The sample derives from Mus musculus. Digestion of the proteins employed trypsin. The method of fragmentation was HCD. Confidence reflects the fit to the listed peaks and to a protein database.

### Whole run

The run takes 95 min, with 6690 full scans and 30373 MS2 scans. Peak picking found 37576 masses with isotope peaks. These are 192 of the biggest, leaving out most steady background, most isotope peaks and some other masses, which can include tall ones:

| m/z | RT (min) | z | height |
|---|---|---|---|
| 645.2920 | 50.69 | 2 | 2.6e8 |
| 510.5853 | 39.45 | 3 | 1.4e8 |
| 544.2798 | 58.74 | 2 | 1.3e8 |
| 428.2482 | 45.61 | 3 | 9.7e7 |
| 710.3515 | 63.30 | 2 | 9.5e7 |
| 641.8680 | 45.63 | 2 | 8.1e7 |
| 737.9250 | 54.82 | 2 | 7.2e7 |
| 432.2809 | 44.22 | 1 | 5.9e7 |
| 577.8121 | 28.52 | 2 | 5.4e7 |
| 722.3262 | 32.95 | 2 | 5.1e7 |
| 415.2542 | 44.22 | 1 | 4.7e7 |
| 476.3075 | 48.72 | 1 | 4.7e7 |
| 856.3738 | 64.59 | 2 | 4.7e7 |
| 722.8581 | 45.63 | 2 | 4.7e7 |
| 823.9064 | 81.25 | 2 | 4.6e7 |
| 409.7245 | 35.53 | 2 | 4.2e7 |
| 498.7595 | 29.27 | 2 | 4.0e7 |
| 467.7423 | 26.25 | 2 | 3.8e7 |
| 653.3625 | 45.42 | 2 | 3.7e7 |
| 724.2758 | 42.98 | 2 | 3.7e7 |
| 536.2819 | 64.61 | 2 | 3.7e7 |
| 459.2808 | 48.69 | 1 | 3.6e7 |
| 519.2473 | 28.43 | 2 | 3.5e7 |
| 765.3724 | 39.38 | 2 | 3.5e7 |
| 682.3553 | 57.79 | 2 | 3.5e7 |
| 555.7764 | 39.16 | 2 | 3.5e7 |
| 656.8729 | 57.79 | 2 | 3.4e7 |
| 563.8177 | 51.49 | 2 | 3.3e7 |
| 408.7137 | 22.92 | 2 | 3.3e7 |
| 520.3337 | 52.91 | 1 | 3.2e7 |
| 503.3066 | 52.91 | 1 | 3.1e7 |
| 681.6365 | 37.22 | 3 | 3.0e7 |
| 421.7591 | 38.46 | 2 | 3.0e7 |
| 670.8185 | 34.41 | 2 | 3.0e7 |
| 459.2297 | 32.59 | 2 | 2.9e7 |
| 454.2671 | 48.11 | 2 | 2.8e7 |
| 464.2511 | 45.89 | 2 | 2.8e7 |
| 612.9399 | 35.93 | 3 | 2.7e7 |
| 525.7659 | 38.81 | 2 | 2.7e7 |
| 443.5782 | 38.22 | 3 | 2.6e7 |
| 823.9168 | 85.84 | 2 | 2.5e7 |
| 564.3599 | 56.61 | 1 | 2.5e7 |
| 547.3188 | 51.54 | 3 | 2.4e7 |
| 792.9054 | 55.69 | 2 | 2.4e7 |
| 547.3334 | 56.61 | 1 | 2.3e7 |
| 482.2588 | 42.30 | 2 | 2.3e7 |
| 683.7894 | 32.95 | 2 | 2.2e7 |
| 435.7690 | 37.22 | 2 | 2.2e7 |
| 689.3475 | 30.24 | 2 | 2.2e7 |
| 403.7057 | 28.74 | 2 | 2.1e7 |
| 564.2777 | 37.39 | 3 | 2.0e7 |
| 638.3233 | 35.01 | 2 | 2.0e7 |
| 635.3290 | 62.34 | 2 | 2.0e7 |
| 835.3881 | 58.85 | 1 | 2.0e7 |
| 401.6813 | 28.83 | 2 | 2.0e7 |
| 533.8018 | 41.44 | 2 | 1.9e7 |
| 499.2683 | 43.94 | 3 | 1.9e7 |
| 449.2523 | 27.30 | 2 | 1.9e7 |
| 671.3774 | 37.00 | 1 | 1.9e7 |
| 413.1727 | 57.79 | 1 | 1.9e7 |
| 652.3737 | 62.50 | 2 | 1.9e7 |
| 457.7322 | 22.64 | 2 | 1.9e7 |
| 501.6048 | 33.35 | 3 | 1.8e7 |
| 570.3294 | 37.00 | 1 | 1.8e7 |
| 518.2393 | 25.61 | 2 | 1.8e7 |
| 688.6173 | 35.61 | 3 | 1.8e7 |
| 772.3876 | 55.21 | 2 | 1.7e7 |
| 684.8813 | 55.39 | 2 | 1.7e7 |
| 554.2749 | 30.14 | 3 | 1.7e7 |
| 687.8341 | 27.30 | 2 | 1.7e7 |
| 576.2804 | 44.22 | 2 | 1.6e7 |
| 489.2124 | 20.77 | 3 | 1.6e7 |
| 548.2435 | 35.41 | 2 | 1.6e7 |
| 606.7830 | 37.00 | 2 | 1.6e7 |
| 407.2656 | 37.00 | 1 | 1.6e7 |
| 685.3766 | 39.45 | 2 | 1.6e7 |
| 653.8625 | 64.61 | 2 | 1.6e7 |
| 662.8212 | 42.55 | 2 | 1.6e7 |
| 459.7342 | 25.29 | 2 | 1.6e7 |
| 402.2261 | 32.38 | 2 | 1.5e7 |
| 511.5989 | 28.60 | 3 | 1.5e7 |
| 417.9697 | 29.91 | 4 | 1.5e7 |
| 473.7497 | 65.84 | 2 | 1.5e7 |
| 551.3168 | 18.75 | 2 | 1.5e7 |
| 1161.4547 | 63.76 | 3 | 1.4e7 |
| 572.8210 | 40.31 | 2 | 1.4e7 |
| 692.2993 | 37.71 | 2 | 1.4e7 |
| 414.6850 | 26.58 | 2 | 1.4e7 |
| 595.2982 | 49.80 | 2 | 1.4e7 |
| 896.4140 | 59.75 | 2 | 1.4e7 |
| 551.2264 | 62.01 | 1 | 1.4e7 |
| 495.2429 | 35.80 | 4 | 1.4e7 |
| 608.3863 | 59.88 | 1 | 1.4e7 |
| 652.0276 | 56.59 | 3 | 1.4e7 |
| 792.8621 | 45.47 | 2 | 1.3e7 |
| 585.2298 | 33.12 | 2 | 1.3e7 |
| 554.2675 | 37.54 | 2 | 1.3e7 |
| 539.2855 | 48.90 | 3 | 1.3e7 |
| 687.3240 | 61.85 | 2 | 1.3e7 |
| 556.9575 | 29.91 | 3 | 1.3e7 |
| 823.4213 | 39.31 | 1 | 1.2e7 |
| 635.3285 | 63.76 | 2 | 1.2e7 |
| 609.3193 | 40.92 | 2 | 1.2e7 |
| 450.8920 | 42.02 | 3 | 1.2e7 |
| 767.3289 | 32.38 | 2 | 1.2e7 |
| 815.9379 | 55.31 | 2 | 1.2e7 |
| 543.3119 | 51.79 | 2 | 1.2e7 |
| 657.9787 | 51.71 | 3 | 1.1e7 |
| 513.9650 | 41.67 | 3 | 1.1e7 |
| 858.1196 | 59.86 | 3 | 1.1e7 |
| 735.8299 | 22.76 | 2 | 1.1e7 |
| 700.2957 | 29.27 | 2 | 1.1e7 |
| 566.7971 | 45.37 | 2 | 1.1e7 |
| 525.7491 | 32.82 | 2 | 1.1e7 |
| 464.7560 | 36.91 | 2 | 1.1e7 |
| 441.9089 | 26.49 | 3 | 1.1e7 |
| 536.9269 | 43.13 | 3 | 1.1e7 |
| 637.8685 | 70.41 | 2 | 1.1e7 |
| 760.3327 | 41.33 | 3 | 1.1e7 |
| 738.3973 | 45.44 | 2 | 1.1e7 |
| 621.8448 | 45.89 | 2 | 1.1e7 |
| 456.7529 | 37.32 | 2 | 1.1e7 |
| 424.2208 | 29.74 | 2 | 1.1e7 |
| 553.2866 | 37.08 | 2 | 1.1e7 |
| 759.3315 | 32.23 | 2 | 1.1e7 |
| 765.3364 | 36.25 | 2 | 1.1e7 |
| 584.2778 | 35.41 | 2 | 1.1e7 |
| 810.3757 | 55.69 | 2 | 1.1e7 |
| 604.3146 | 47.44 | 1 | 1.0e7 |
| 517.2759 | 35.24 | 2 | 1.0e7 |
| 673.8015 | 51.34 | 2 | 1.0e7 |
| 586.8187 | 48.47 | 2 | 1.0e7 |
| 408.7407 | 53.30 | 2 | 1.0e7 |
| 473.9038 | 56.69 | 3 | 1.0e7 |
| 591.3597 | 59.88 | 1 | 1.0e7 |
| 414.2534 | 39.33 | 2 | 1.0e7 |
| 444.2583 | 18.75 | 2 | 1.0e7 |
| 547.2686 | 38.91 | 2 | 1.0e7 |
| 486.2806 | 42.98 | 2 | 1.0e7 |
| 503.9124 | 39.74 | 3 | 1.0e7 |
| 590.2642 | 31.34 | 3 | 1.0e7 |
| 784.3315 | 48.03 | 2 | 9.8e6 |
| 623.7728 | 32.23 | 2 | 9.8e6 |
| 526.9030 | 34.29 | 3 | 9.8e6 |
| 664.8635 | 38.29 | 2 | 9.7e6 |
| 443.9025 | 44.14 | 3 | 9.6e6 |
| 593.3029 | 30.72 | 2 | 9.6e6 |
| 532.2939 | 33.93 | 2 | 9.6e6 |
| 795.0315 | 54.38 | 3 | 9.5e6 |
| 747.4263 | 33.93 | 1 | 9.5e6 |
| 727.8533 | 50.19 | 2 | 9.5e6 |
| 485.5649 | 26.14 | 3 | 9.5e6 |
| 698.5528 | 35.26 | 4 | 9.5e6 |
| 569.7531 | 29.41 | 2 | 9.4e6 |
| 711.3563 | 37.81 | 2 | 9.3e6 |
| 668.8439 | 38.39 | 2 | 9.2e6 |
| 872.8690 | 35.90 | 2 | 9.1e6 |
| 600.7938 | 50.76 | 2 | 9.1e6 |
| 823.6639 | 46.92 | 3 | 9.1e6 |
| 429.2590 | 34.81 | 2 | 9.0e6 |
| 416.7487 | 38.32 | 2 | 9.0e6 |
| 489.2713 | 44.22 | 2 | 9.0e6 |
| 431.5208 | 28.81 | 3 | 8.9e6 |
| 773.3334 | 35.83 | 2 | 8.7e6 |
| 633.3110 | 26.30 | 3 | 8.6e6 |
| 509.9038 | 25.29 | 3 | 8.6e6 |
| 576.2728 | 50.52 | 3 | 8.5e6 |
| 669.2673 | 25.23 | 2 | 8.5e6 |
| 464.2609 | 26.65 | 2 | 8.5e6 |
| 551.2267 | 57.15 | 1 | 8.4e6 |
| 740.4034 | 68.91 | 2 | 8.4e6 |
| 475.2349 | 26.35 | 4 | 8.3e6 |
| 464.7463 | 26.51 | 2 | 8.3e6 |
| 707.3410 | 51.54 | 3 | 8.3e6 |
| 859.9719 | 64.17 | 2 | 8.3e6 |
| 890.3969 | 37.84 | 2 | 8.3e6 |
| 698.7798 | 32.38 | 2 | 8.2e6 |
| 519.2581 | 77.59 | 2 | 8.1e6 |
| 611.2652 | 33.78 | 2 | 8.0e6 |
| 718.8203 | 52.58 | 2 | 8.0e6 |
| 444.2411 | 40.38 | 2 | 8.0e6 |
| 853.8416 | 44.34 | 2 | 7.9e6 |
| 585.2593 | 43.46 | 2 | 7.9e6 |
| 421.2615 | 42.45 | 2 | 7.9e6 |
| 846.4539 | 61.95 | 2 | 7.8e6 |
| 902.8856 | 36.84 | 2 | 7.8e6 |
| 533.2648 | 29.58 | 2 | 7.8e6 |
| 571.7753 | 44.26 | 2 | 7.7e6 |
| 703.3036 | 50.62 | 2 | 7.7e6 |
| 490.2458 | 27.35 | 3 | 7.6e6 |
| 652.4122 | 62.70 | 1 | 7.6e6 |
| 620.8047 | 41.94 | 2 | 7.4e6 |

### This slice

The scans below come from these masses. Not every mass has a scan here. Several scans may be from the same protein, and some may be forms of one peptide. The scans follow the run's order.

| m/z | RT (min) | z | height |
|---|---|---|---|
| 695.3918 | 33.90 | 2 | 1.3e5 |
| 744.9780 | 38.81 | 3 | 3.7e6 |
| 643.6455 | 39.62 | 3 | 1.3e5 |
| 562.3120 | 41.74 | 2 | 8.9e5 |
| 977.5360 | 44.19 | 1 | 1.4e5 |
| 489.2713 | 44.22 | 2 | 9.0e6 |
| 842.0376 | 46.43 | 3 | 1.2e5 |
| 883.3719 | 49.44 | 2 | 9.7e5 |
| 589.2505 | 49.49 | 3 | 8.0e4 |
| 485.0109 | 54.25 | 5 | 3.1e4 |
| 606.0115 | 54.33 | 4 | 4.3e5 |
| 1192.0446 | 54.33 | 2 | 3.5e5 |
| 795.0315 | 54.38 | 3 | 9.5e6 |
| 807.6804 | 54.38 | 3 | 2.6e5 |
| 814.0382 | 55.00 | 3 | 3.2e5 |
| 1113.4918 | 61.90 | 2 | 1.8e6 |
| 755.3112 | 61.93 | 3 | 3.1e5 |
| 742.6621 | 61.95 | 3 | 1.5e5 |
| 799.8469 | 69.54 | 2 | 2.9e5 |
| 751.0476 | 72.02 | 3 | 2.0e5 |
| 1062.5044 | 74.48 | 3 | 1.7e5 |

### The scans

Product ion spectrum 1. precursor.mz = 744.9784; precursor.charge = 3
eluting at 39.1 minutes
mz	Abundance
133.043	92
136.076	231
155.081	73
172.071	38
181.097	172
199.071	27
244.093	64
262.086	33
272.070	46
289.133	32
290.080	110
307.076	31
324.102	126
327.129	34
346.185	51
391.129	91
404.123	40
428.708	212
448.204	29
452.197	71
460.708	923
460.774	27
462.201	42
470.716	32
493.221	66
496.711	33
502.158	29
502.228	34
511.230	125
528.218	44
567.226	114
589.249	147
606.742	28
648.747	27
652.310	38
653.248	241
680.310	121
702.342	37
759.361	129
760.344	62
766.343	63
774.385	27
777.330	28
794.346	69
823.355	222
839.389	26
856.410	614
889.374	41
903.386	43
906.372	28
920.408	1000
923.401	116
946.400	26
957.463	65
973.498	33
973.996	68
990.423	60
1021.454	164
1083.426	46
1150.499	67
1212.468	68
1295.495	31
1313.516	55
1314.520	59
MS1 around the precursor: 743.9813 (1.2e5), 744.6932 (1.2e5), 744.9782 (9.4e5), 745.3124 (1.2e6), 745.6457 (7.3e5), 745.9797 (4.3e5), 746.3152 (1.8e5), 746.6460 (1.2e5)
Interpretation: YC[+57.0215]KDINEC[+57.0215]ETPGIC[+57.0215]M[+15.9949]NGR (99%)
Protein: Fibrillin-1 (Fbn1, Q61554)
Peak identities: 346.185 y(3), 493.221 y(4), 653.248 y(5), 327.129 y(5) 2+, 766.343 y(6), 823.355 y(7), 920.408 y(8), 460.708 y(8) 2+, 1021.454 y(9), 511.230 y(9) 2+, 1150.499 y(10), 324.102 b(2), 452.197 b(3), 567.226 b(4), 680.310 b(5), 794.346 b(6), 923.401 b(7), 462.201 b(7) 2+, 1083.426 b(8), 1212.468 b(9), 606.742 b(9) 2+, 1313.516 b(10), 589.249 y(5)-CH4SO, 759.361 y(7)-CH4SO, 856.410 y(8)-CH4SO, 903.386 y(8)-NH3, 428.708 y(8)-CH4SO 2+, 957.463 y(9)-CH4SO, 502.228 y(9)-H2O 2+, 946.400 y(16)-H2O 2+, 777.330 b(6)-NH3, 906.372 b(7)-NH3, 1295.495 b(10)-H2O, 648.747 b(10)-NH3 2+, 652.310 a(5), 155.081 int PG, 172.071 int NG, 244.093 int NE, 262.086 int M[+15.9949]N, 272.070 int EC[+57.0215]-H2O, 289.133 int C[+57.0215]K, 290.080 int EC[+57.0215], 391.129 int C[+57.0215]ET, 404.123 int NEC[+57.0215], 133.043 immonium C(cam), 136.076 immonium Y, 1314.520 b(10) M+1

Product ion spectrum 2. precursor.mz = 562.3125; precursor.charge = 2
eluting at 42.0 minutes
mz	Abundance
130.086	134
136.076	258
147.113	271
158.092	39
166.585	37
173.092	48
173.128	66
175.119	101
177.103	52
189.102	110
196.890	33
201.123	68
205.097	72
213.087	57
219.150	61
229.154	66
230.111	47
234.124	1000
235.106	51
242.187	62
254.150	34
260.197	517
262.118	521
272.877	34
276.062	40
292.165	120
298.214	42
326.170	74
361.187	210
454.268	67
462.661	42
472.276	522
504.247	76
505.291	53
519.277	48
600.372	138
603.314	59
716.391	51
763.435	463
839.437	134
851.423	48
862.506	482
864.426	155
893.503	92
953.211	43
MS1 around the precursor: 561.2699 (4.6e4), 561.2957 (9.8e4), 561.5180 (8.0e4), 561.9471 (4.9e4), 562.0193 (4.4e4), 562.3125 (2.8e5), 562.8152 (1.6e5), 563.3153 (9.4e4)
Interpretation: [+57.0215]-GFVYKPDLK (90%)
Protein: Fibrillin-1 (Fbn1, Q61554)
Peak identities: 147.113 y(1), 260.197 y(2), 472.276 y(4), 600.372 y(5), 763.435 y(6), 862.506 y(7), 505.291 y(8) 2+, 262.118 b(2), 361.187 b(3), 864.426 b(7), 130.086 y(1)-NH3, 242.187 y(2)-H2O, 454.268 y(4)-H2O, 234.124 a(2), 213.087 int PD, 292.165 int YK, 326.170 int PDL, 504.247 int YKPD, 136.076 immonium Y

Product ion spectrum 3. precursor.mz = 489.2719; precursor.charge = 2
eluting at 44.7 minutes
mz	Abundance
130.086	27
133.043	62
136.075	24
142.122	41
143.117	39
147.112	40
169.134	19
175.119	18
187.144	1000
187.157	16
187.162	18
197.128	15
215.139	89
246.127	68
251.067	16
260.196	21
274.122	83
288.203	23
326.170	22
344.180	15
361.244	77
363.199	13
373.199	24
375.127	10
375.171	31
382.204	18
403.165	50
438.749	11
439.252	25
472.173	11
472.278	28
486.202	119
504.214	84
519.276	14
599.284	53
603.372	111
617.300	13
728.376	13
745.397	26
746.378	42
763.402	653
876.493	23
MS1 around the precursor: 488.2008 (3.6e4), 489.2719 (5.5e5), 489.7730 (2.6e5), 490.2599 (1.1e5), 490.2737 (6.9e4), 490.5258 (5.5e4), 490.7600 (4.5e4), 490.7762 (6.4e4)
Interpretation: TIC[+57.0215]IETIK (99%)
Protein: Fibrillin-1 (Fbn1, Q61554)
Peak identities: 147.112 y(1), 260.196 y(2), 361.244 y(3), 603.372 y(5), 763.402 y(6), 382.204 y(6) 2+, 876.493 y(7), 438.749 y(7) 2+, 215.139 b(2), 375.171 b(3), 617.300 b(5), 130.086 y(1)-NH3, 472.278 y(4)-H2O, 745.397 y(6)-H2O, 746.378 y(6)-NH3, 373.199 y(6)-H2O 2+, 197.128 b(2)-H2O, 599.284 b(5)-H2O, 187.144 a(2), 246.127 int IC[+57.0215]-CO, 274.122 int IC[+57.0215], 326.170 int IET-H2O, 344.180 int IET, 403.165 int C[+57.0215]IE, 504.214 int C[+57.0215]IET, 133.043 immonium C(cam)

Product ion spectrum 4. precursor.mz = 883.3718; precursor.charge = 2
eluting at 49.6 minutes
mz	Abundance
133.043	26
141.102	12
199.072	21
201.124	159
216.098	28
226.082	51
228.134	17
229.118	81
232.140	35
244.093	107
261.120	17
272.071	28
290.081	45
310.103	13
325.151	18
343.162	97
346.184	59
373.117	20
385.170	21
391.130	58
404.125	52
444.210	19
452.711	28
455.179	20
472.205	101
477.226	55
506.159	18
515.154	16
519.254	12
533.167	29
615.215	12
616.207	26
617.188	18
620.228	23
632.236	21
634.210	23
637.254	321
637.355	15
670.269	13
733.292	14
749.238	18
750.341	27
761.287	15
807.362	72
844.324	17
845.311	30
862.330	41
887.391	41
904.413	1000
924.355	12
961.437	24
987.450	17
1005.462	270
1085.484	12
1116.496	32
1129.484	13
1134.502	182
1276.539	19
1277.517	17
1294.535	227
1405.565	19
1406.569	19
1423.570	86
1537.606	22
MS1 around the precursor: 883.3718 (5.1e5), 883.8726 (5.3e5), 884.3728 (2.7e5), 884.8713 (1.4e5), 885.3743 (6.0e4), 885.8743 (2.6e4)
Interpretation: DINEC[+57.0215]ETPGIC[+57.0215]MNGR (99%)
Protein: Fibrillin-1 (Fbn1, Q61554)
Peak identities: 232.140 y(2), 346.184 y(3), 477.226 y(4), 637.254 y(5), 750.341 y(6), 807.362 y(7), 904.413 y(8), 452.711 y(8) 2+, 1005.462 y(9), 1134.502 y(10), 1294.535 y(11), 1423.570 y(12), 229.118 b(2), 343.162 b(3), 472.205 b(4), 632.236 b(5), 862.330 b(7), 1129.484 b(10), 620.228 y(5)-NH3, 887.391 y(8)-NH3, 987.450 y(9)-H2O, 1116.496 y(10)-H2O, 1277.517 y(11)-NH3, 1405.565 y(12)-H2O, 325.151 b(3)-H2O, 455.179 b(4)-NH3, 615.215 b(5)-NH3, 201.124 a(2), 444.210 a(4), 216.098 int NE-CO, 226.082 int NE-H2O, 228.134 int IN, 244.093 int NE, 272.071 int EC[+57.0215]-H2O, 290.081 int EC[+57.0215], 373.117 int C[+57.0215]ET-H2O, 385.170 int ETPG, 391.130 int C[+57.0215]ET, 404.125 int NEC[+57.0215], 533.167 int NEC[+57.0215]E, 133.043 immonium C(cam), 1406.569 y(12)-H2O M+1

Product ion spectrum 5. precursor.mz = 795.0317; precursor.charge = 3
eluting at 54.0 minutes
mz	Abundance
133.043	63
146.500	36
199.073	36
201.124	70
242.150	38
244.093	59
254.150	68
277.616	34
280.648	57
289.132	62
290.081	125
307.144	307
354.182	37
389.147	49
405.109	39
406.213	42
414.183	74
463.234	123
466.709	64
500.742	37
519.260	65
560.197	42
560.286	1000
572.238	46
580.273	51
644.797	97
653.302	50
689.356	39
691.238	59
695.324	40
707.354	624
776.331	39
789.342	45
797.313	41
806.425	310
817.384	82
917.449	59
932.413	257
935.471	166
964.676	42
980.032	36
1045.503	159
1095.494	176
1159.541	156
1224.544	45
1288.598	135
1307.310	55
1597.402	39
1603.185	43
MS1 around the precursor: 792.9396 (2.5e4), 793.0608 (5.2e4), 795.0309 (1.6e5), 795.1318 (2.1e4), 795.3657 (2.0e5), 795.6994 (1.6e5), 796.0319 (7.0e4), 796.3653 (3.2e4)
Interpretation: IKGTQC[+57.0215]EDINEC[+57.0215]EVFPGVC[+57.0215]K (99%)
Protein: Fibrillin-1 (Fbn1, Q61554)
Peak identities: 307.144 y(2), 406.213 y(3), 463.234 y(4), 560.286 y(5), 280.648 y(5) 2+, 707.354 y(6), 354.182 y(6) 2+, 806.425 y(7), 935.471 y(8), 1095.494 y(9), 1224.544 y(10), 817.384 b(7), 932.413 b(8), 466.709 b(8) 2+, 1045.503 b(9), 1159.541 b(10), 580.273 b(10) 2+, 1288.598 b(11), 644.797 b(11) 2+, 789.342 b(13) 2+, 289.132 y(2)-H2O, 917.449 y(8)-H2O, 244.093 int NE, 254.150 int PGV, 290.081 int C[+57.0215]E, 389.147 int C[+57.0215]EV, 405.109 int C[+57.0215]ED, 414.183 int PGVC[+57.0215], 133.043 immonium C(cam)

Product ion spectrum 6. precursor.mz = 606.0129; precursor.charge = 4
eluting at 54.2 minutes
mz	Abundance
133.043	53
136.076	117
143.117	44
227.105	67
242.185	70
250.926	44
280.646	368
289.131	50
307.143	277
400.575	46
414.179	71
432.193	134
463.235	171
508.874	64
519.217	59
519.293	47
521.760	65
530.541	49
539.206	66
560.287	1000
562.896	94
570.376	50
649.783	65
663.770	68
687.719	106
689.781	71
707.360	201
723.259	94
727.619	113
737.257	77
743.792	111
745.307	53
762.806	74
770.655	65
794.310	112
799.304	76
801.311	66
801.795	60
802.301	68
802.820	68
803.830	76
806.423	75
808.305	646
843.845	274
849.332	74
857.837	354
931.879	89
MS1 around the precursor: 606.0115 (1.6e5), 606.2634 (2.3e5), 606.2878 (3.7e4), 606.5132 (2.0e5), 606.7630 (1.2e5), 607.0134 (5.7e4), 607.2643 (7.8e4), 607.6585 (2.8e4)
Relative to scan 5, this peptide measures about 37.95 Da heavier. The peaks in common include that scan's y(2), y(4), y(5), y(5) 2+, y(6) and y(7). Shifted by that mass, divided by the ion's charge: scan 5's b(11) 2+ to 663.770, b(13) 2+ to 808.305.
Interpretation: IKGTQC[+57.0215]EDINEC[+57.0215]EVFPGVC[+57.0215]K, carrying a calcium ion in place of two protons (+37.947 Da) at an undetermined site (90%)
Protein: Fibrillin-1 (Fbn1, Q61554)
Peak identities: 307.143 y(2), 463.235 y(4), 560.287 y(5), 280.646 y(5) 2+, 707.360 y(6), 806.423 y(7), 745.307 y(12) 2+, 802.820 y(13) 2+, 242.185 b(2), 663.770 b(11) 2+, 743.792 b(12) 2+, 808.305 b(13) 2+, 857.837 b(14) 2+, 289.131 y(2)-H2O, 794.310 y(13)-NH3 2+, 799.304 b(13)-H2O 2+, 849.332 b(14)-NH3 2+, 414.179 int PGVC[+57.0215], 133.043 immonium C(cam)

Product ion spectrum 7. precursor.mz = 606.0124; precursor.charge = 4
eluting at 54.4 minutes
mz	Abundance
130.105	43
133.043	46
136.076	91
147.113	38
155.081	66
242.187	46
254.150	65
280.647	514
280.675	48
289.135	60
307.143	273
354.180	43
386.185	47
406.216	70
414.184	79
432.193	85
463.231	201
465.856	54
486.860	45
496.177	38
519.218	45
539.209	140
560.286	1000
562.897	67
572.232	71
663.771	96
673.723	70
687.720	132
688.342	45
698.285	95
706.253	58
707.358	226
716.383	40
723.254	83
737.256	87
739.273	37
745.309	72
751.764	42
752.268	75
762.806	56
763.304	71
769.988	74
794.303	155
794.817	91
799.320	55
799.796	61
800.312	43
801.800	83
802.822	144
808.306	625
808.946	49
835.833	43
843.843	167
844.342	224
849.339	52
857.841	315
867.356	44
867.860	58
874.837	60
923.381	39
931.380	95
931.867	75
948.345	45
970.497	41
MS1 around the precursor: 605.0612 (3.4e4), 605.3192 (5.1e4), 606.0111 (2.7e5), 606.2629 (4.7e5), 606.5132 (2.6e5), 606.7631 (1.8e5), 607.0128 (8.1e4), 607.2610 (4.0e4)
Same precursor as scan 6 and at about the same time. Shared peaks include that scan's b(14) 2+, y(2), y(4), y(5), y(5) 2+, y(6), y(12) 2+ and y(13) 2+.
Interpretation: IKGTQC[+57.0215]EDINEC[+57.0215]EVFPGVC[+57.0215]K and a calcium ion in place of two protons (+37.947 Da), position not fixed by the fragments (90%)
Protein: Fibrillin-1 (Fbn1, Q61554)
Peak identities: 147.113 y(1), 307.143 y(2), 406.216 y(3), 463.231 y(4), 560.286 y(5), 280.647 y(5) 2+, 707.358 y(6), 354.180 y(6) 2+, 745.309 y(12) 2+, 802.822 y(13) 2+, 867.356 y(14) 2+, 769.988 y(19) 3+, 242.187 b(2), 688.342 b(6), 663.771 b(11) 2+, 808.306 b(13) 2+, 857.841 b(14) 2+, 931.380 b(15) 2+, 289.135 y(2)-H2O, 794.303 y(13)-NH3 2+, 799.796 b(13)-NH3 2+, 155.081 int PG, 254.150 int PGV, 414.184 int PGVC[+57.0215], 133.043 immonium C(cam), 867.860 y(14) 2+ M+1

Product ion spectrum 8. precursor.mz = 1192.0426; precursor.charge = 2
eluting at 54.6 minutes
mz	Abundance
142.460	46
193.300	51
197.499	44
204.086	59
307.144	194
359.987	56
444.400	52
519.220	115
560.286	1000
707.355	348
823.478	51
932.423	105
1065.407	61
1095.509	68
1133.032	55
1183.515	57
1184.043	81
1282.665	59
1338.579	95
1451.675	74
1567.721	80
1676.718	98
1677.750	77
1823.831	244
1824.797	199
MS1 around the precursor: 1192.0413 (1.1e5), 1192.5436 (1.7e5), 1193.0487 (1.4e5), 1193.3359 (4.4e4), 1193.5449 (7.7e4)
The same neutral mass as scan 5, at another charge. Shared peaks include scan 5's b(8), y(2), y(5), y(6) and y(9).
Interpretation: IKGTQC[+57.0215]EDINEC[+57.0215]EVFPGVC[+57.0215]K (90%)
Protein: Fibrillin-1 (Fbn1, Q61554)
Peak identities: 307.144 y(2), 560.286 y(5), 707.355 y(6), 1095.509 y(9), 1338.579 y(11), 1451.675 y(12), 932.423 b(8), 1676.718 b(14), 1677.750 y(14)-H2O, 1183.515 p-NH3 2+

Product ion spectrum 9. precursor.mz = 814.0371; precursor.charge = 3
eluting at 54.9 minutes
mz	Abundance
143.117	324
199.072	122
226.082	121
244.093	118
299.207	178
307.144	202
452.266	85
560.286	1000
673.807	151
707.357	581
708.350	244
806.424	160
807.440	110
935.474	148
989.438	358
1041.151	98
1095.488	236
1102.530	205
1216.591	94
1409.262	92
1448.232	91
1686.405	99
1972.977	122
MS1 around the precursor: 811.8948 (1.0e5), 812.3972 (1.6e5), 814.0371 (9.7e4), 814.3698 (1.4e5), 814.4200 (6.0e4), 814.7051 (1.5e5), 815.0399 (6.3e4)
Interpretation: IK[+57.0215]GTQC[+57.0215]EDINEC[+57.0215]EVFPGVC[+57.0215]K (25%); else [+57.0215]-IKGTQC[+57.0215]EDINEC[+57.0215]EVFPGVC[+57.0215]K (15%)
These differ only in where the modification sits.
Protein: Fibrillin-1 (Fbn1, Q61554), if the peptide is right
Peak identities (best match): 307.144 y(2), 560.286 y(5), 707.357 y(6), 806.424 y(7), 935.474 y(8), 1095.488 y(9), 299.207 b(2), 989.438 b(8), 1102.530 b(9), 226.082 int NE-H2O, 244.093 int NE

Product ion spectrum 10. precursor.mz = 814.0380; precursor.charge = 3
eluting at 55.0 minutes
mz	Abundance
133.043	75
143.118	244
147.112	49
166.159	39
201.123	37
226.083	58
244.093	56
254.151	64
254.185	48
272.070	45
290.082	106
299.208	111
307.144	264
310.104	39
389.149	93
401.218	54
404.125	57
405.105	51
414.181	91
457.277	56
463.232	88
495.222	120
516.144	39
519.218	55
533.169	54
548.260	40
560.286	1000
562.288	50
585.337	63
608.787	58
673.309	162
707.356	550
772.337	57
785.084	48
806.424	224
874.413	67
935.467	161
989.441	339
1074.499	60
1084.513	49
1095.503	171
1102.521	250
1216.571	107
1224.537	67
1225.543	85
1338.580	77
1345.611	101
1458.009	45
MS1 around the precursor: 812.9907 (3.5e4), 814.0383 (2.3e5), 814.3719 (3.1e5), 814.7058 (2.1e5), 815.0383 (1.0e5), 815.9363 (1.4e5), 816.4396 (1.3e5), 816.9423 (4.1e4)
Against scan 5, this peptide measures about 57.02 Da heavier. Shared peaks include that scan's y(2), y(4), y(5), y(6), y(7), y(8), y(9) and y(10). Shifted by that mass, divided by the ion's charge: that scan's b(7) to 874.413, b(8) to 989.441, b(8) 2+ to 495.222, b(9) to 1102.521, b(10) to 1216.571.
Interpretation: IK[+57.0215]GTQC[+57.0215]EDINEC[+57.0215]EVFPGVC[+57.0215]K (55%); else [+57.0215]-IKGTQC[+57.0215]EDINEC[+57.0215]EVFPGVC[+57.0215]K (15%)
These differ only in where the modification sits.
Protein: Fibrillin-1 (Fbn1, Q61554), if the peptide is right
Peak identities (best match): 147.112 y(1), 307.144 y(2), 463.232 y(4), 560.286 y(5), 707.356 y(6), 806.424 y(7), 935.467 y(8), 1095.503 y(9), 548.260 y(9) 2+, 1224.537 y(10), 1338.580 y(11), 299.208 b(2), 457.277 b(4), 585.337 b(5), 874.413 b(7), 989.441 b(8), 495.222 b(8) 2+, 1102.521 b(9), 1216.571 b(10), 608.787 b(10) 2+, 1345.611 b(11), 673.309 b(11) 2+, 1084.513 b(9)-H2O, 226.083 int NE-H2O, 244.093 int NE, 254.151 int PGV, 272.070 int C[+57.0215]E-H2O, 290.082 int C[+57.0215]E, 389.149 int C[+57.0215]EV, 401.218 int VFPG, 404.125 int NEC[+57.0215], 405.105 int C[+57.0215]ED, 414.181 int PGVC[+57.0215], 533.169 int QC[+57.0215]ED, 133.043 immonium C(cam), 1225.543 y(10) M+1

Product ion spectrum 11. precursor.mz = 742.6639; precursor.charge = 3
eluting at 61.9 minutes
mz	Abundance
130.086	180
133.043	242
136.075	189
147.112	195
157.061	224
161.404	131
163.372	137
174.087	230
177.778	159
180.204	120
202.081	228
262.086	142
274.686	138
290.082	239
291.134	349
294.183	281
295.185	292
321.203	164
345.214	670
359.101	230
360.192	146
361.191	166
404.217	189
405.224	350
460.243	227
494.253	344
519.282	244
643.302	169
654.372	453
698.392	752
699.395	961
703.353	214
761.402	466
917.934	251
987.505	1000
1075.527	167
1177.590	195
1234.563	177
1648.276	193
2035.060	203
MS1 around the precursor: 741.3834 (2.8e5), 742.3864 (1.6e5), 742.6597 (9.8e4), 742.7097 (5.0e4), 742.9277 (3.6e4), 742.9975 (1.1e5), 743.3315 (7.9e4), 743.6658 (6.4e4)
Interpretation: NSPGSFIC[+57.0215]EC[+57.0215]SPESTLDPTK (90%)
Protein: Fibrillin-1 (Fbn1, Q61554)
Peak identities: 147.112 y(1), 345.214 y(3), 460.243 y(4), 761.402 y(7), 987.505 y(9), 494.253 y(9) 2+, 1234.563 y(11), 202.081 b(2), 703.353 b(7), 130.086 y(1)-NH3, 174.087 a(2), 133.043 immonium C(cam)

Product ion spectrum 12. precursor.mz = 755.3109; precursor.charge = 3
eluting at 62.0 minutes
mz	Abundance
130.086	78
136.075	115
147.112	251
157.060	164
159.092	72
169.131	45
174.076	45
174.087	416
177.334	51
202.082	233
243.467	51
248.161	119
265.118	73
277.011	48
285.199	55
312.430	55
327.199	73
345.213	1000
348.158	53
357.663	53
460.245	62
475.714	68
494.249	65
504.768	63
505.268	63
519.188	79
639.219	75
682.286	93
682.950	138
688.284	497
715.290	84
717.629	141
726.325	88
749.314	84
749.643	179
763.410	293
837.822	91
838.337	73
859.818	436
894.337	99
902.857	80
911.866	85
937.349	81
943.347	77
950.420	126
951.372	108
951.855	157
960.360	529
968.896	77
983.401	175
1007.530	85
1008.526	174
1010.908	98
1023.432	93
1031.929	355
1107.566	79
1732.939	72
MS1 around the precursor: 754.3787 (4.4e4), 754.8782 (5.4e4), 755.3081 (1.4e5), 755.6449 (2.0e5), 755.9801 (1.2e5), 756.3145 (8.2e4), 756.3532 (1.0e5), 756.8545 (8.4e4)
Interpretation: NSPGSFIC[+57.0215]EC[+57.0215]SPESTLDPTK with a calcium ion in place of two protons (+37.947 Da) (unlocalised) (40%)
Protein: Fibrillin-1 (Fbn1, Q61554), if the peptide is right
Peak identities: 147.112 y(1), 248.161 y(2), 345.213 y(3), 460.245 y(4), 494.249 y(9) 2+, 837.822 y(14) 2+, 983.401 y(17) 2+, 1031.929 y(18) 2+, 688.284 y(18) 3+, 202.082 b(2), 130.086 y(1)-NH3, 327.199 y(3)-H2O, 902.857 y(15)-NH3 2+, 174.087 a(2), 749.314 p-H2O 3+, 749.643 p-NH3 3+

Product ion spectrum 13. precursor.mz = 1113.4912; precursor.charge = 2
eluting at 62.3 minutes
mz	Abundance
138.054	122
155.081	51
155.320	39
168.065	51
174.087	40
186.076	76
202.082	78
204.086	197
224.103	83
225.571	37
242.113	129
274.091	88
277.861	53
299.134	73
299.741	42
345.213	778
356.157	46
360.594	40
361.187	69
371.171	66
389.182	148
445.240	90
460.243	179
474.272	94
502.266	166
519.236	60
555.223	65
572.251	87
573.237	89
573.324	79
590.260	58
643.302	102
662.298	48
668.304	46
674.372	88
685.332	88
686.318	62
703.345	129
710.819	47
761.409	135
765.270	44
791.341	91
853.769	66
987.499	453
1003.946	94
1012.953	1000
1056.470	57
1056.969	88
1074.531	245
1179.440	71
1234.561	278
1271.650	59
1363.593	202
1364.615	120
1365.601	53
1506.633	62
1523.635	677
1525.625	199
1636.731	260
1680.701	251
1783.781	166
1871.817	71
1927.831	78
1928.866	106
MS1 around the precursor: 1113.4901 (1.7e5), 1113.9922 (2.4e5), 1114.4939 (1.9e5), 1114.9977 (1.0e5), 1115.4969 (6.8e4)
Same neutral mass as scan 11, in a different charge state and at about the same time. The peaks in common include that scan's b(2), b(7), y(3), y(4), y(7), y(9) and y(11).
Interpretation: NSPGSFIC[+57.0215]EC[+57.0215]SPESTLDPTK (99%)
Protein: Fibrillin-1 (Fbn1, Q61554)
Peak identities: 345.213 y(3), 460.243 y(4), 573.324 y(5), 674.372 y(6), 761.409 y(7), 987.499 y(9), 1074.531 y(10), 1234.561 y(11), 1363.593 y(12), 1523.635 y(13), 1636.731 y(14), 1783.781 y(15), 1927.831 y(17), 1012.953 y(18) 2+, 1056.470 y(19) 2+, 202.082 b(2), 299.134 b(3), 356.157 b(4), 590.260 b(6), 703.345 b(7), 1506.633 y(13)-NH3, 1003.946 y(18)-H2O 2+, 572.251 b(6)-H2O, 573.237 b(6)-NH3, 685.332 b(7)-H2O, 686.318 b(7)-NH3, 174.087 a(2), 155.081 int PG, 224.103 int SPG-H2O, 242.113 int SPG, 389.182 int PGSF, 502.266 int PGSFI, 662.298 int PGSFIC[+57.0215], 1056.969 y(19) 2+ M+1

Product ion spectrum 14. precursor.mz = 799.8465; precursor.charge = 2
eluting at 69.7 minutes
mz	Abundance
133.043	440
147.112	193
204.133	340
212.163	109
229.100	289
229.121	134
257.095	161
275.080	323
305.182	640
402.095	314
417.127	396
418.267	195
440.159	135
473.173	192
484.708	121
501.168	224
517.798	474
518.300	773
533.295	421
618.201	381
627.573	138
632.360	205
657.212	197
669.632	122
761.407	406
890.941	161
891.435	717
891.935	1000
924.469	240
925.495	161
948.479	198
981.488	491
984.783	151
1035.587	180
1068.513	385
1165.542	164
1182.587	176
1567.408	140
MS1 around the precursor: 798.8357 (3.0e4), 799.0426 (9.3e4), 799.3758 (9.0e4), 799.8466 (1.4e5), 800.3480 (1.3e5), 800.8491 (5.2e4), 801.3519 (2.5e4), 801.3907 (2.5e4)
Interpretation: C[+39.9949]IC[+57.0215]NSGYEVDITGK (75%)
Protein: Fibrillin-1 (Fbn1, Q61554), if the peptide is right
Peak identities: 147.112 y(1), 204.133 y(2), 305.182 y(3), 418.267 y(4), 533.295 y(5), 632.360 y(6), 761.407 y(7), 924.469 y(8), 981.488 y(9), 1068.513 y(10), 1182.587 y(11), 257.095 b(2), 417.127 b(3), 618.201 b(5), 1165.542 y(11)-NH3, 657.212 b(6)-H2O, 229.100 a(2), 275.080 int C[+57.0215]N, 133.043 immonium C(cam)

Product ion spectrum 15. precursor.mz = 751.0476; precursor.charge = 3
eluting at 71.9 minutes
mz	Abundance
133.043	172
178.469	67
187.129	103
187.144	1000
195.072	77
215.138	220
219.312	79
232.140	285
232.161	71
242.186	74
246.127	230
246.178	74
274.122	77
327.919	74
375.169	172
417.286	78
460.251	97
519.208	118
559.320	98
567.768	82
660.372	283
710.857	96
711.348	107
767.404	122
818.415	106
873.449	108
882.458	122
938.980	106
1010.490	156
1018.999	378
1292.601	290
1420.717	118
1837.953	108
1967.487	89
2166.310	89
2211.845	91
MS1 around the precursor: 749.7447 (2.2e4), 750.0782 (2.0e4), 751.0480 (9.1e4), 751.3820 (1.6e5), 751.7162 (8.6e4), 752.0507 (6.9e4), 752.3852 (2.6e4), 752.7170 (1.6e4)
Against scan 3, this peptide measures about 1273.59 Da heavier. Recurring here: that scan's b(2) and b(3). Shifted by that mass, divided by the ion's charge: scan 3's y(1) to 1420.717 (y(12) here), y(6) 2+ to 1018.999 (y(17) 2+ here).
Interpretation: TIC[+57.0215]IETIKGTC[+57.0215]WQTVIDGR (99%)
Protein: Fibrillin-1 (Fbn1, Q61554)
Peak identities: 232.140 y(2), 460.251 y(4), 559.320 y(5), 660.372 y(6), 567.768 y(9) 2+, 1292.601 y(11), 1420.717 y(12), 710.857 y(12) 2+, 767.404 y(13) 2+, 882.458 y(15) 2+, 938.980 y(16) 2+, 1018.999 y(17) 2+, 215.138 b(2), 375.169 b(3), 1010.490 b(17) 2+, 873.449 y(15)-H2O 2+, 187.144 a(2), 242.186 int IK, 246.127 int IC[+57.0215]-CO, 274.122 int IC[+57.0215], 133.043 immonium C(cam)

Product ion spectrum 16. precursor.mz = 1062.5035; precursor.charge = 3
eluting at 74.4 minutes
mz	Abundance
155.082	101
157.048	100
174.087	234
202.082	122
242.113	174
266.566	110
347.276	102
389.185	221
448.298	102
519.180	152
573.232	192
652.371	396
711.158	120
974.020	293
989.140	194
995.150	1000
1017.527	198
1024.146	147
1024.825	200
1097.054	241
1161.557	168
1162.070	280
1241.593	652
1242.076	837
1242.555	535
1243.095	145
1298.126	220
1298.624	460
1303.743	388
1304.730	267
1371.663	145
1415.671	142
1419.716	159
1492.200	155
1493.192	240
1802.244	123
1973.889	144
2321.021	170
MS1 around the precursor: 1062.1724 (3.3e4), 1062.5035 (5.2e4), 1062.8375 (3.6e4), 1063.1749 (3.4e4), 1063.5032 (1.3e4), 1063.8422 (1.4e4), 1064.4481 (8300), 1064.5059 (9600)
Interpretation: NSPGSFIC[+57.0215]EC[+57.0215]SPESTLDPTKTIC[+57.0215]IETIK as its M+1 isotope (90%)
Protein: Fibrillin-1 (Fbn1, Q61554)
Peak identities: 1303.743 y(11), 652.371 y(11) 2+, 1097.054 y(19) 2+, 1161.557 y(20) 2+, 1241.593 y(21) 2+, 1298.126 y(22) 2+, 1371.663 y(23) 2+, 1492.200 y(26) 2+, 995.150 y(26) 3+, 202.082 b(2), 573.232 b(6)-NH3, 174.087 a(2), 242.113 int SPG, 389.185 int PGSF, 1298.624 y(22) 2+ M+1

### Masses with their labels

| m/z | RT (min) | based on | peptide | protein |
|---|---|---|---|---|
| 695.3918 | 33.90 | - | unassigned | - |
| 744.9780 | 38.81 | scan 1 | YC[+57.0215]KDINEC[+57.0215]ETPGIC[+57.0215]M[+15.9949]NGR | Fbn1 |
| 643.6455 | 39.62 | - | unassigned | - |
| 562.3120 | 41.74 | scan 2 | [+57.0215]-GFVYKPDLK | Fbn1 |
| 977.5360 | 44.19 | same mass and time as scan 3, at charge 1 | TIC[+57.0215]IETIK | Fbn1 |
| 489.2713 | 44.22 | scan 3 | TIC[+57.0215]IETIK | Fbn1 |
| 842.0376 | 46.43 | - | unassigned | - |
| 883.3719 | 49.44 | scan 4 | DINEC[+57.0215]ETPGIC[+57.0215]MNGR | Fbn1 |
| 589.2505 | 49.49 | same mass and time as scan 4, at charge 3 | DINEC[+57.0215]ETPGIC[+57.0215]MNGR | Fbn1 |
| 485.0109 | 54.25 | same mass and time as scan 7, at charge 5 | IKGTQC[+57.0215]EDINEC[+57.0215]EVFPGVC[+57.0215]K + a calcium ion in place of two protons (+37.947 Da) (site open) | Fbn1 |
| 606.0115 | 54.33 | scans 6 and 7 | IKGTQC[+57.0215]EDINEC[+57.0215]EVFPGVC[+57.0215]K plus a calcium ion in place of two protons (+37.947 Da), site not determined | Fbn1 |
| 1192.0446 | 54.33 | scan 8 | IKGTQC[+57.0215]EDINEC[+57.0215]EVFPGVC[+57.0215]K | Fbn1 |
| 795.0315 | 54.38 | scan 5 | IKGTQC[+57.0215]EDINEC[+57.0215]EVFPGVC[+57.0215]K | Fbn1 |
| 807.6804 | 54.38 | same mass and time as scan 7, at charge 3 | IKGTQC[+57.0215]EDINEC[+57.0215]EVFPGVC[+57.0215]K plus a calcium ion in place of two protons (+37.947 Da), site not determined | Fbn1 |
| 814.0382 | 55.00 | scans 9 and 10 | IK[+57.0215]GTQC[+57.0215]EDINEC[+57.0215]EVFPGVC[+57.0215]K (uncertain) | Fbn1, if the peptide is right |
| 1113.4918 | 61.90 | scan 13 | NSPGSFIC[+57.0215]EC[+57.0215]SPESTLDPTK | Fbn1 |
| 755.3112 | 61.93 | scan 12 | NSPGSFIC[+57.0215]EC[+57.0215]SPESTLDPTK with a calcium ion in place of two protons (+37.947 Da); the site is not settled (only a guess) | Fbn1, if the peptide is right |
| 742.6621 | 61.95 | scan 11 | NSPGSFIC[+57.0215]EC[+57.0215]SPESTLDPTK | Fbn1 |
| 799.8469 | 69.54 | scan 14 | C[+39.9949]IC[+57.0215]NSGYEVDITGK (uncertain) | Fbn1, if the peptide is right |
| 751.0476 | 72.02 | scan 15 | TIC[+57.0215]IETIKGTC[+57.0215]WQTVIDGR | Fbn1 |
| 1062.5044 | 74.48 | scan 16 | NSPGSFIC[+57.0215]EC[+57.0215]SPESTLDPTKTIC[+57.0215]IETIK as its M+1 isotope | Fbn1 |

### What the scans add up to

- Scans 1, 2, 3, 4, 5, 6, 7, 8, 11, 13, 15 and 16: 8 peptides of Fibrillin-1 (Fbn1, Q61554). These scans cover residues 612-629, 797-805, 825-863 and 905-924 of its 2873 residues. Scans 9, 10, 12 and 14 may belong here too.